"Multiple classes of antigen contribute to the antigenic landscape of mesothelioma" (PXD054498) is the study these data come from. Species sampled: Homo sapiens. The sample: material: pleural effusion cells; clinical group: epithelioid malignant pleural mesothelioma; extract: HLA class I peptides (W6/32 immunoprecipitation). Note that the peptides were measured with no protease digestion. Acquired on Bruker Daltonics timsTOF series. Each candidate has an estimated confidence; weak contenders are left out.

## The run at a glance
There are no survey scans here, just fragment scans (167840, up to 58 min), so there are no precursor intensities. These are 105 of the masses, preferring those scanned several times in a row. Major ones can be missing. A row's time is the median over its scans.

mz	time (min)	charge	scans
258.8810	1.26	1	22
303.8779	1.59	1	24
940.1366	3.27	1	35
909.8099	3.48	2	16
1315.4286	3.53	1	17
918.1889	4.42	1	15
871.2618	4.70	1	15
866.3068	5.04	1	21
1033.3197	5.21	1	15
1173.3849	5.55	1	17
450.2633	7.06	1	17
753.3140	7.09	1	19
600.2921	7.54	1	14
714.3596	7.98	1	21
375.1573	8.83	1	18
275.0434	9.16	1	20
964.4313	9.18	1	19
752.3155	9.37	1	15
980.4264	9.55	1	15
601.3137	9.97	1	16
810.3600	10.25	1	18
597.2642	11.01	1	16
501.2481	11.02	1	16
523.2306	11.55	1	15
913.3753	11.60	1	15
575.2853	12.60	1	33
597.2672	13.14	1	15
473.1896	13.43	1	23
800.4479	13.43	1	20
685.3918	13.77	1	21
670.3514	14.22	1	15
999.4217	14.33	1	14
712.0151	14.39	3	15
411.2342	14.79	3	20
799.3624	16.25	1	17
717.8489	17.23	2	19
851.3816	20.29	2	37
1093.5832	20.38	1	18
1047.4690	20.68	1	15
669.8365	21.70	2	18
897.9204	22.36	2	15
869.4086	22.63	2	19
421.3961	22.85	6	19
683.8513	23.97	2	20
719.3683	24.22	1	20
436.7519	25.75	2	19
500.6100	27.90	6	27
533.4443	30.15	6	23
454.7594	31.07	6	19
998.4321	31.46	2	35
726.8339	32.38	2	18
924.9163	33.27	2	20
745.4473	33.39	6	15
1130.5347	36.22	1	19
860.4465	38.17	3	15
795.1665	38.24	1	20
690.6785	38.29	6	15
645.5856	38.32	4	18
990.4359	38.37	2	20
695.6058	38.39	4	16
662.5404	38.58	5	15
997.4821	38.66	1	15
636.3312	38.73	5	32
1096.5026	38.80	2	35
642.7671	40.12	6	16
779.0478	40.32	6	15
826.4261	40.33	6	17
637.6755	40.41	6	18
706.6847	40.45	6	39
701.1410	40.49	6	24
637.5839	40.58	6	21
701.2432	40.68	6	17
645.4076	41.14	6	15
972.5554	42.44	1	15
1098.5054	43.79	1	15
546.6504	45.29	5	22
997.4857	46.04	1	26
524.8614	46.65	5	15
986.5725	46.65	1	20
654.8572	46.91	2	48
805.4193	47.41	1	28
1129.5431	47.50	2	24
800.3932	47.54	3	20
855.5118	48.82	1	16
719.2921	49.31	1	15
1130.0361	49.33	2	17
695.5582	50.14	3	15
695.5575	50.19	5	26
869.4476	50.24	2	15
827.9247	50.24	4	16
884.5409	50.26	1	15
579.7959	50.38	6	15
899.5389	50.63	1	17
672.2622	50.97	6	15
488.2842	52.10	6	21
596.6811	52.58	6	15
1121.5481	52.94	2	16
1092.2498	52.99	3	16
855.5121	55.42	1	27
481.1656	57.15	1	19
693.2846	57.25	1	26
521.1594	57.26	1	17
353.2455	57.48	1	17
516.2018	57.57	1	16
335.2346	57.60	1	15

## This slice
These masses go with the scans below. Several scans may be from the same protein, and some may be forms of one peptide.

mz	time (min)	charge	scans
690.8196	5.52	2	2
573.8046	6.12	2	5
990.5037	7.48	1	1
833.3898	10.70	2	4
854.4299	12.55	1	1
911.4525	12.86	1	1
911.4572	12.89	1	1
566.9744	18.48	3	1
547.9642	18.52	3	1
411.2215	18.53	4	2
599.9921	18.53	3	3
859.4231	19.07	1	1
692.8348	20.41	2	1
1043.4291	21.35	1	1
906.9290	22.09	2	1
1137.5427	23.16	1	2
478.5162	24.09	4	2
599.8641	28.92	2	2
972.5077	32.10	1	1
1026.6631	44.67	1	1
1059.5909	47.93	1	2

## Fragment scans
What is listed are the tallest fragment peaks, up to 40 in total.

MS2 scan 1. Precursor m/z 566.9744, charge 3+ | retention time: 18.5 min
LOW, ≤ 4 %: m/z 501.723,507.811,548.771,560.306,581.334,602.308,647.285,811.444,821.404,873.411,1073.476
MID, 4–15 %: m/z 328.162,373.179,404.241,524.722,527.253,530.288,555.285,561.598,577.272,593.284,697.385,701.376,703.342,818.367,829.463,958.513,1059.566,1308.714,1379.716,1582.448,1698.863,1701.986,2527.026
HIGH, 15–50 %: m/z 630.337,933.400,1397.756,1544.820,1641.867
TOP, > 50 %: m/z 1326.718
Fragment assignments:
404.24: y3
630.34: y5
701.38: y6
829.46: y7
958.51: y8
1059.57: y9
530.29: y9^2
1326.72: y12
1397.76: y13
1544.82: y14
1641.87: y15
373.18: b4
527.25: b6
811.44: y7-H2O
1308.71: y12-H2O
1379.72: y13-H2O
Interpretation: GPFAPGITEKAPEEKK (0.99)
Protein: Perilipin-3 (PLIN3, O60664)

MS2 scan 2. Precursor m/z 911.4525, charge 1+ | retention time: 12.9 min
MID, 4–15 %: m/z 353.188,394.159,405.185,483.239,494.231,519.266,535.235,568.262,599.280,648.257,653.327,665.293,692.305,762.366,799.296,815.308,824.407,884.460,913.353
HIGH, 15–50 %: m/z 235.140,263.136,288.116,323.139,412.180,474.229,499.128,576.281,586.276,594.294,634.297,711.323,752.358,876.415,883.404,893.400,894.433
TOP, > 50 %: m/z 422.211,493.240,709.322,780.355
Fragment assignments:
323.14: b3
422.21: b4
493.24: b5
594.29: b6
709.32: b7
780.36: b8
405.19: b4-NH3
576.28: b6-H2O
692.31: b7-NH3
752.36: a8
894.43: p-NH3
288.12: int(ATD)
Interpretation: GHQVATDAL (0.99)
Protein: RNA-splicing ligase RtcB homolog (RTCB, Q9Y3I0)

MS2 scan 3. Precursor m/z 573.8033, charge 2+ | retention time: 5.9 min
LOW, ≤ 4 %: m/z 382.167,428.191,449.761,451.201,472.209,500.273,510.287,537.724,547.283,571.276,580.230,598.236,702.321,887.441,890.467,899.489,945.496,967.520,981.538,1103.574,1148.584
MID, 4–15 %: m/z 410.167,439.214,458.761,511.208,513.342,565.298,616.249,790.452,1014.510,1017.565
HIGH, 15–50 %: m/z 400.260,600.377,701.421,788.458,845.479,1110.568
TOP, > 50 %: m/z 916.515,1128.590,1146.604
Fragment assignments:
400.26: y3
513.34: y4
600.38: y5
701.42: y6
788.46: y7
845.48: y8
916.52: y9
458.76: y9^2
1017.57: y10
899.49: y9-NH3
449.76: y9-H2O^2
500.27: y10-H2O^2
616.25: b7-H2O
565.30: p-NH3^2
1146.60: p
Interpretation: ETAGSTSIPKR (0.99)
Protein: Nucleolar protein 56 (NOP56, O00567)

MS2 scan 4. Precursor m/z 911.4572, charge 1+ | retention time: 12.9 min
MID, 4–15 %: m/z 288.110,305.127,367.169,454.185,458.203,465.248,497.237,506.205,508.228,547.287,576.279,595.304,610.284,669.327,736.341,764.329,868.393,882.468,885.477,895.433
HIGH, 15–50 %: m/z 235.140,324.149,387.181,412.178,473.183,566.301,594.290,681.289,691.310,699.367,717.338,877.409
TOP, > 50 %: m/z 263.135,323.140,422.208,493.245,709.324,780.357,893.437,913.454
The same precursor as scan 2 and at about the same time. The peaks in common include scan 2's b3, b4, b5, b6, b7 and b8.
Fragment assignments:
323.14: b3
422.21: b4
493.25: b5
594.29: b6
709.32: b7
780.36: b8
699.37: y7-H2O
576.28: b6-H2O
691.31: b7-H2O
465.25: a5
566.30: a6
893.44: p-H2O
288.11: int(ATD)
387.18: int(VATD)
324.15: b3 iso1
Interpretation: GHQVATDAL (0.99)
Protein: RNA-splicing ligase RtcB homolog (RTCB, Q9Y3I0)

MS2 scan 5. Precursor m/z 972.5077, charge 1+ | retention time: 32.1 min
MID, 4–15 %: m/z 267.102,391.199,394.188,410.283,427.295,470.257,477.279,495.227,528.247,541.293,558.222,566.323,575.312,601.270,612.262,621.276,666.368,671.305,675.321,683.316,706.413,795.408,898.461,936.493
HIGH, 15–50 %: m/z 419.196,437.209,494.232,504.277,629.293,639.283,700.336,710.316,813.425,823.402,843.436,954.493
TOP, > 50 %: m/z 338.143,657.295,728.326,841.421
Fragment assignments:
706.41: y7
267.10: b2
338.14: b3
437.21: b4
494.23: b5
657.30: b6
728.33: b7
841.42: b8
419.20: b4-H2O
639.28: b6-H2O
710.32: b7-H2O
823.40: b8-H2O
629.29: a6
700.34: a7
813.43: a8
954.49: p-H2O
391.20: int(AVGY)
495.23: b5 iso1
Interpretation: EHAVGYALL (0.99)
Protein: Nucleolar protein 56 (NOP56, O00567)

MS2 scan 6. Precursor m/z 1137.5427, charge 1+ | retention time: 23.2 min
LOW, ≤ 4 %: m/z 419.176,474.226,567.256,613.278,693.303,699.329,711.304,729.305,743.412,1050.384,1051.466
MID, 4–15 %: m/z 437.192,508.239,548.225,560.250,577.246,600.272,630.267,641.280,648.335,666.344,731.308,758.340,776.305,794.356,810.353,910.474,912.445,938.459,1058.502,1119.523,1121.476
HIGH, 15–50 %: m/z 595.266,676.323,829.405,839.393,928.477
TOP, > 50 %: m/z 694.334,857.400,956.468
Fragment assignments:
508.24: b4
595.27: b5
694.33: b6
857.40: b7
956.47: b8
676.32: b6-H2O
839.39: b7-H2O
938.46: b8-H2O
666.34: a6
829.41: a7
928.48: a8
1119.52: p-H2O
Interpretation: KESYSVYVY (0.99)
Protein: Histone H2B type 1-K (H2BC12, O60814) (or a close relative)

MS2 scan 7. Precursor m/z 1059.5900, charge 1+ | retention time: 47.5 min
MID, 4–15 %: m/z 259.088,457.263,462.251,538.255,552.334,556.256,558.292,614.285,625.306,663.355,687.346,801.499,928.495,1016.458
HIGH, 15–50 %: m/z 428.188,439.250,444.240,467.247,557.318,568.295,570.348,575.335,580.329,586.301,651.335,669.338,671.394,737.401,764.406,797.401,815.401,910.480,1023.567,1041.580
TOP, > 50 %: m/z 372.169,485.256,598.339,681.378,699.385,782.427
Fragment assignments:
462.25: y4
575.34: y5
801.50: y7
259.09: b2
372.17: b3
485.26: b4
598.34: b5
699.39: b6
928.50: b8
444.24: y4-H2O
557.32: y5-H2O
671.39: y6-NH3
467.25: b4-H2O
580.33: b5-H2O
681.38: b6-H2O
782.43: b7-H2O
910.48: b8-H2O
457.26: a4
570.35: a5
1041.58: p-H2O
Interpretation: EEILLTTQL (0.99)
Protein: WASP homolog-associated protein with actin, membranes and microtubules (WHAMM, Q8TF30)

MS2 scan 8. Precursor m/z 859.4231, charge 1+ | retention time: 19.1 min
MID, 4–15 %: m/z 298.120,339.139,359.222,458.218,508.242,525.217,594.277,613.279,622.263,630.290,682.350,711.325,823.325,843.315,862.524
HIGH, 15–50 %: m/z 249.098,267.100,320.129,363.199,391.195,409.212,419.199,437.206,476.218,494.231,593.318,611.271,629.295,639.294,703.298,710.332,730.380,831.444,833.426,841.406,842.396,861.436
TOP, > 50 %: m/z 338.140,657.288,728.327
Compared with scan 5, this peptide measures about 113.08 Da lighter. The peaks in common include that scan's b2, b3, b4, b5, b6 and b7. Moved by the same mass: that scan's y7 to 593.32 (y6 here).
Fragment assignments:
593.32: y6
730.38: y7
267.10: b2
338.14: b3
437.21: b4
494.23: b5
657.29: b6
728.33: b7
419.20: b4-H2O
476.22: b5-H2O
409.21: a4
629.30: a6
841.41: p-H2O
842.40: p-NH3
391.20: int(AVGY)
339.14: b3 iso1
630.29: a6 iso1
Interpretation: EHAVGYAL (0.99)
Protein: Nucleolar protein 56 (NOP56, O00567)

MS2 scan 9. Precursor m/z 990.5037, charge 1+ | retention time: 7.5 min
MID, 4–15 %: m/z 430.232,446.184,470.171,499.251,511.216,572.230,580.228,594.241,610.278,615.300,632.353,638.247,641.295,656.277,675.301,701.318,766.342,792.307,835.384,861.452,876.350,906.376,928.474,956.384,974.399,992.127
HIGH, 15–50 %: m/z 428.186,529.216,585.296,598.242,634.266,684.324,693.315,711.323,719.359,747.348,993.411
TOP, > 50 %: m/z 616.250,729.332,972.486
Fragment assignments:
632.35: y6
861.45: y9
446.18: b5
634.27: b7
747.35: b8
529.22: b6-H2O
616.25: b7-H2O
729.33: b8-H2O
719.36: a8
972.49: p-H2O
Interpretation: ETAGSTSIPK (0.99)
Protein: Nucleolar protein 56 (NOP56, O00567)

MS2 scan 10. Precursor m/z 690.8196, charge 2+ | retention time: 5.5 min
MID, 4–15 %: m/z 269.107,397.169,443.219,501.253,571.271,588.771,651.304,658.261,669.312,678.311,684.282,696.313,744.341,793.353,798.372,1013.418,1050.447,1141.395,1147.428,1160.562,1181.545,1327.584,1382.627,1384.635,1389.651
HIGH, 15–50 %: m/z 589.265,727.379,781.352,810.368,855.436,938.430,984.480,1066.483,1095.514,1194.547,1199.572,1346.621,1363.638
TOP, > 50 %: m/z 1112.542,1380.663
Fragment assignments:
269.11: y2
397.17: y3
810.37: y6
938.43: y7
1066.48: y8
1194.55: y9
443.22: b4
571.27: b5
727.38: b6
855.44: b7
984.48: b8
1112.54: b9
1199.57: b10
793.35: y6-NH3
588.77: y9-H2O^2
589.27: y9-NH3^2
1095.51: b9-NH3
1181.55: b10-H2O
Interpretation: SVQQQRQEQSY (0.99)
Protein: Perilipin-3 (PLIN3, O60664)

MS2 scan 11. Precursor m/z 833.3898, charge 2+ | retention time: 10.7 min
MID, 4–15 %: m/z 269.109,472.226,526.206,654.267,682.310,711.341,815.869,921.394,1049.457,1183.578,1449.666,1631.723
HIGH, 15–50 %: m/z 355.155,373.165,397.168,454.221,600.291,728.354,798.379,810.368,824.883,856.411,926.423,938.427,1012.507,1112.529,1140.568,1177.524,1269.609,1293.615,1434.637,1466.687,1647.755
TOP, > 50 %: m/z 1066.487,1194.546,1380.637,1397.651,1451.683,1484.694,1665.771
Compared with scan 10, the neutral mass is about 285.14 Da heavier. Shared peaks include scan 10's y2, y3, y6, y7, y8 and y9. Shifted by that mass: that scan's b4 to 728.35 (b7 here), b5 to 856.41 (b8 here), b6 to 1012.51 (b9 here), b7 to 1140.57 (b10 here), b8 to 1269.61 (b11 here).
Fragment assignments:
269.11: y2
397.17: y3
526.21: y4
654.27: y5
810.37: y6
938.43: y7
1066.49: y8
1194.55: y9
1293.62: y10
1380.64: y11
1451.68: y12
373.17: b4
472.23: b5
600.29: b6
728.35: b7
856.41: b8
1012.51: b9
1140.57: b10
1269.61: b11
1397.65: b12
1484.69: b13
921.39: y7-NH3
1049.46: y8-NH3
1177.52: y9-NH3
682.31: y11-NH3^2
1434.64: y12-NH3
355.16: b4-H2O
454.22: b5-H2O
711.34: b7-NH3
1466.69: b13-H2O
824.88: p-NH3^2
1665.77: p
Interpretation: DVASVQQQRQEQSY (0.99)
Protein: Perilipin-3 (PLIN3, O60664)

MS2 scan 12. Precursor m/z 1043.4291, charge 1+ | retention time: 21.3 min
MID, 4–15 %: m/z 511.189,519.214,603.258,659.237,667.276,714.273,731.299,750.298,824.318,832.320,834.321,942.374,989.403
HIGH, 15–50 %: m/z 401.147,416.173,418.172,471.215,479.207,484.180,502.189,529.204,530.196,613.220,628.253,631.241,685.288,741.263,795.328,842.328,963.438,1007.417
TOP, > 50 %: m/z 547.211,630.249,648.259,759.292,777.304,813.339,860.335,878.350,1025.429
Fragment assignments:
628.25: y5
685.29: y6
813.34: y7
942.37: y8
416.17: b4
547.21: b5
648.26: b6
777.30: b7
878.35: b8
479.21: y4-H2O
667.28: y6-H2O
795.33: y7-H2O
529.20: b5-H2O
530.20: b5-NH3
630.25: b6-H2O
631.24: b6-NH3
759.29: b7-H2O
860.34: b8-H2O
519.21: a5
1025.43: p-H2O
418.17: int(QGMT)
Interpretation: TEQGMTETF (0.99)
Protein: RNA-splicing ligase RtcB homolog (RTCB, Q9Y3I0)

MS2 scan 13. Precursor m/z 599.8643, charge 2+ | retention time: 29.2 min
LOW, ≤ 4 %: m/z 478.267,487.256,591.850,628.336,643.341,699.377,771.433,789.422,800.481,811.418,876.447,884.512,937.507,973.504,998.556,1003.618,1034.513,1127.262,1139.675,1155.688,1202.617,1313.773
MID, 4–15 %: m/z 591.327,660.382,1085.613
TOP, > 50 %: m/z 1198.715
Fragment assignments:
800.48: y7
628.34: b5
699.38: b6
937.51: b8-NH3
1198.72: p
Interpretation: REIQTAVRLL (0.90)
Protein: Histone H2B type 1-K (H2BC12, O60814) (or a close relative)

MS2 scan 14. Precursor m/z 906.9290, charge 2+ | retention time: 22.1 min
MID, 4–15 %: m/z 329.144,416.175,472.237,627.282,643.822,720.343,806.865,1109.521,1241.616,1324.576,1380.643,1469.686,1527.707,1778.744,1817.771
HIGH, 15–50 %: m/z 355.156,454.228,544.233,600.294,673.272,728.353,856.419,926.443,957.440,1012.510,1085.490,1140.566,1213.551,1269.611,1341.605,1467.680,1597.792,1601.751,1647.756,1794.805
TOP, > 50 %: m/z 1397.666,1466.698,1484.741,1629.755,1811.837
Relative to scan 11, the neutral mass is about 147.08 Da heavier. The peaks in common include that scan's b5, b6, b7, b8, b9, b10, b11 and b12. Shifted by that mass: that scan's y3 to 544.23 (y4 here), y4 to 673.27 (y5 here), y6 to 957.44 (y7 here), y7 to 1085.49 (y8 here), y8 to 1213.55 (y9 here).
Fragment assignments:
329.14: y2
416.18: y3
544.23: y4
673.27: y5
957.44: y7
1085.49: y8
1213.55: y9
1341.61: y10
1527.71: y12
472.24: b5
600.29: b6
728.35: b7
856.42: b8
1012.51: b9
1140.57: b10
1269.61: b11
1397.67: b12
1647.76: b14
1324.58: y10-NH3
355.16: b4-H2O
454.23: b5-H2O
1380.64: b12-NH3
1466.70: b13-H2O
1467.68: b13-NH3
1629.76: b14-H2O
1241.62: a11
Interpretation: DVASVQQQRQEQSYF (0.99)
Protein: Perilipin-3 (PLIN3, O60664)

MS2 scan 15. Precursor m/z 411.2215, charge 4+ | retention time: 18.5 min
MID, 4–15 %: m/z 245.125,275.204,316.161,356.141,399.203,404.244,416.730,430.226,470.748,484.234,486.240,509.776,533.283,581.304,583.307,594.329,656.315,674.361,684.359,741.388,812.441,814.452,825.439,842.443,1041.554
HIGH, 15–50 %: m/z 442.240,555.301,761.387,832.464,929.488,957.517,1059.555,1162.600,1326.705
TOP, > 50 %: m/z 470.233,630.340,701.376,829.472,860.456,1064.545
Relative to scan 1, the neutral mass is about 57.04 Da lighter. The peaks in common include scan 1's y3, y5, y6, y7, y9 and y12.
Fragment assignments:
275.20: y2
404.24: y3
533.28: y4
630.34: y5
701.38: y6
829.47: y7
1059.56: y9
1326.71: y12
245.13: b2
316.16: b3
470.23: b5
583.31: b6
684.36: b7
555.30: b11^2
812.44: y7-NH3
470.75: y8-H2O^2
1041.55: y9-H2O
442.24: a5
356.14: int(PEE)
430.23: int(TEKA)
484.23: int(PEEK)
Interpretation: PFAPGITEKAPEEKK (0.99)
Protein: Perilipin-3 (PLIN3, O60664)

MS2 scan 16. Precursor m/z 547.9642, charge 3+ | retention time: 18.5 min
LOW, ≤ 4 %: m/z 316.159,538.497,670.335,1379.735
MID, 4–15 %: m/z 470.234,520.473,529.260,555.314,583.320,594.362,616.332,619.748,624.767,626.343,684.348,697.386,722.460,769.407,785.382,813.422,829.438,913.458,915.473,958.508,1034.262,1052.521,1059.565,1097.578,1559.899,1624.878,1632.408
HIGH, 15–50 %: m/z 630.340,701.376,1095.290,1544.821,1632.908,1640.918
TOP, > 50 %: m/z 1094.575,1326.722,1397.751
Same neutral mass as scan 15, at another charge and at about the same time. Shared peaks include that scan's b3, b5, b6, b7, y5, y6, y9 and y12.
Fragment assignments:
630.34: y5
701.38: y6
958.51: y8
1059.57: y9
1326.72: y12
1397.75: y13
1544.82: y14
316.16: b3
470.23: b5
583.32: b6
684.35: b7
813.42: b8
1379.74: y13-H2O
626.34: int(PGITEK)
Interpretation: PFAPGITEKAPEEKK (0.99)
Protein: Perilipin-3 (PLIN3, O60664)

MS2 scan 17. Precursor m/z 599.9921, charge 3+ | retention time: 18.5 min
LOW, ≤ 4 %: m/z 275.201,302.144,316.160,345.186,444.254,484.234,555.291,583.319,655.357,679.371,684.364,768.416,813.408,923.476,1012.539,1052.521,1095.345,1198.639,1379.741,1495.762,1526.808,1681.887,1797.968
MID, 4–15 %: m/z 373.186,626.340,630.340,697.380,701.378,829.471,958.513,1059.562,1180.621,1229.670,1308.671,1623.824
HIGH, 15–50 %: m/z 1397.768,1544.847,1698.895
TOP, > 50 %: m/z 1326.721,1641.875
Relative to scan 1, the neutral mass is about 99.05 Da heavier. Recurring here: that scan's y5, y6, y7, y8, y9, y12, y13 and y15.
Fragment assignments:
275.20: y2
630.34: y5
701.38: y6
829.47: y7
958.51: y8
1059.56: y9
1229.67: y11
1326.72: y12
1397.77: y13
1641.88: y15
1698.90: y16
655.36: y12-NH3^2
1379.74: y13-H2O
1526.81: y14-H2O
1681.89: y16-NH3
1797.97: p
302.14: int(GPF)
316.16: int(PFA)
373.19: int(GPFA)
484.23: int(PEEK)
583.32: int(PFAPGI)
626.34: int(PGITEK)
Interpretation: VGPFAPGITEKAPEEKK (0.99)
Protein: Perilipin-3 (PLIN3, O60664)

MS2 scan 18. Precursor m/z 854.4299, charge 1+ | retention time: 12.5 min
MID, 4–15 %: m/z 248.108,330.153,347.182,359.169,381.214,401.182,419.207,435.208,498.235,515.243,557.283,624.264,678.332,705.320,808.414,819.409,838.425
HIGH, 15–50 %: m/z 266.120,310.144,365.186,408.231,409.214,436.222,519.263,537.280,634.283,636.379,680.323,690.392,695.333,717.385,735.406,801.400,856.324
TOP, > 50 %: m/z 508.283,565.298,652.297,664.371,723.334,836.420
Against scan 2, this peptide measures about 57.02 Da lighter. Moved by the same mass: that scan's b3 to 266.12 (b2 here), b4 to 365.19 (b3 here), b5 to 436.22 (b4 here), b6 to 537.28 (b5 here), b7 to 652.30 (b6 here).
Fragment assignments:
419.21: y4
717.39: y7
266.12: b2
365.19: b3
436.22: b4
537.28: b5
652.30: b6
723.33: b7
519.26: b5-H2O
634.28: b6-H2O
705.32: b7-H2O
408.23: a4
695.33: a7
836.42: p-H2O
Interpretation: HQVATDAL (0.99)
Protein: RNA-splicing ligase RtcB homolog (RTCB, Q9Y3I0)

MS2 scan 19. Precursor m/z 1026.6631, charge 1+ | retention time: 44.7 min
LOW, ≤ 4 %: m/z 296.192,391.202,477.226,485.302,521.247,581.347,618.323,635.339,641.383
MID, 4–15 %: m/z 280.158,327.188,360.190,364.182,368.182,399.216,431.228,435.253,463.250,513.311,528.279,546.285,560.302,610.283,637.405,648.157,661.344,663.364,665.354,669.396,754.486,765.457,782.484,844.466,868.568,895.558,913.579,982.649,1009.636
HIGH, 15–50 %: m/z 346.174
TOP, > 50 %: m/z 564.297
Fragment assignments:
868.57: y8
513.31: b5
669.40: b7
782.48: b8
895.56: b9
765.46: b8-NH3
754.49: a8
1009.64: p-NH3
Interpretation: TGRVVGVLLL (0.55); IQTAVRLLL (0.30); something unlisted (0.15)
Another precursor seems to contribute: VTYVPVTTF (1+), giving b3 364.18, y3 368.18, b4 463.25, b5 560.30, y5 564.30, y6 663.36

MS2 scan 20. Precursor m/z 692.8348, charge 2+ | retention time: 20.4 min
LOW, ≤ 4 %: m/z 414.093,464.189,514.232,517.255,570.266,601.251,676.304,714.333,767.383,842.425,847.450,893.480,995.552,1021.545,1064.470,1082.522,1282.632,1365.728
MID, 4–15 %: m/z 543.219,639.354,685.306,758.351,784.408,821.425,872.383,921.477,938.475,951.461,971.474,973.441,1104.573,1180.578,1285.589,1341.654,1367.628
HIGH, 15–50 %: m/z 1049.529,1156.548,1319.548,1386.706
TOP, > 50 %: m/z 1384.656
Fragment assignments:
464.19: y3
601.25: y4
714.33: y5
842.43: y6
971.47: y7
1156.55: y9
1285.59: y10
784.41: b7
921.48: b8
1049.53: b9
1180.58: b10
570.27: y9-NH3^2
767.38: b7-NH3
893.48: a8
1021.55: a9
1384.66: p
Interpretation: VEGQEKLHQMW (0.99)
Protein: Perilipin-3 (PLIN3, O60664)

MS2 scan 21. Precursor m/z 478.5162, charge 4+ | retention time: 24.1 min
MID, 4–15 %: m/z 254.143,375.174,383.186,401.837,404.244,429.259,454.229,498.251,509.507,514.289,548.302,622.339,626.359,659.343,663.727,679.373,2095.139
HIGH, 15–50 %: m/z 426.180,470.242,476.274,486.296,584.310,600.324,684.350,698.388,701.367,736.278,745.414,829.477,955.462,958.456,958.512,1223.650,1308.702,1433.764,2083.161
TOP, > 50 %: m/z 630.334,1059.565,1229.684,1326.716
Relative to scan 17, this peptide measures about 113.08 Da heavier. Shared peaks include scan 17's y5, y6, y7, y8, y9, y11 and y12.
Fragment assignments:
404.24: y3
630.33: y5
701.37: y6
829.48: y7
958.51: y8
1059.57: y9
1229.68: y11
1326.72: y12
514.29: b5
684.35: y6-NH3
1308.70: y12-H2O
745.41: b15-H2O^2
486.30: a5
254.14: int(VGP)
470.24: int(PFAPG)
498.25: int(PGITE)
Interpretation: LVGPFAPGITEKAPEEKK (0.99)
Protein: Perilipin-3 (PLIN3, O60664)

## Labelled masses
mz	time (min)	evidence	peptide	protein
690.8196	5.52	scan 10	SVQQQRQEQSY	PLIN3
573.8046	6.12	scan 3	ETAGSTSIPKR	NOP56
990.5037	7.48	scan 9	ETAGSTSIPK	NOP56
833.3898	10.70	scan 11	DVASVQQQRQEQSY	PLIN3
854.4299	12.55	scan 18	HQVATDAL	RTCB
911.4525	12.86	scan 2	GHQVATDAL	RTCB
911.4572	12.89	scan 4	GHQVATDAL	RTCB
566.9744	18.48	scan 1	GPFAPGITEKAPEEKK	PLIN3
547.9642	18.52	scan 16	PFAPGITEKAPEEKK	PLIN3
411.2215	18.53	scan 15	PFAPGITEKAPEEKK	PLIN3
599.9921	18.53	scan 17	VGPFAPGITEKAPEEKK	PLIN3
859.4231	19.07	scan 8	EHAVGYAL	NOP56
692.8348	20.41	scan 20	VEGQEKLHQMW	PLIN3
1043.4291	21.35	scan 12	TEQGMTETF	RTCB
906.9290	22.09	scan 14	DVASVQQQRQEQSYF	PLIN3
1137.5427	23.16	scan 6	KESYSVYVY	H2BC12 (or a close relative)
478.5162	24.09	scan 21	LVGPFAPGITEKAPEEKK	PLIN3
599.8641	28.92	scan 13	REIQTAVRLL	H2BC12 (or a close relative)
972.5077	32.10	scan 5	EHAVGYALL	NOP56
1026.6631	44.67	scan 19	TGRVVGVLLL (uncertain)	-
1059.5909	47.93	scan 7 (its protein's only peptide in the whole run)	EEILLTTQL	WHAMM (rests on one peptide)

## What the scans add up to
- Scans 1, 10, 11, 14, 15, 16, 17, 20 and 21: 8 peptides of Perilipin-3 (PLIN3, O60664). These scans cover residues 222-236, 291-301 and 417-434 of its 434 residues.
- Scans 2, 4, 12 and 18: 3 peptides of RNA-splicing ligase RtcB homolog (RTCB, Q9Y3I0). These scans cover residues 266-274 and 415-423 of its 505 residues.
- Scans 3, 5, 8 and 9: 4 peptides of Nucleolar protein 56 (NOP56, O00567). These scans cover residues 9-17 and 524-534 of its 594 residues.
- Scans 6 and 13: 2 peptides of Histone H2B type 1-K (H2BC12, O60814). These scans cover residues 35-43 and 93-102 of its 126 residues. Each could also come from a close relative.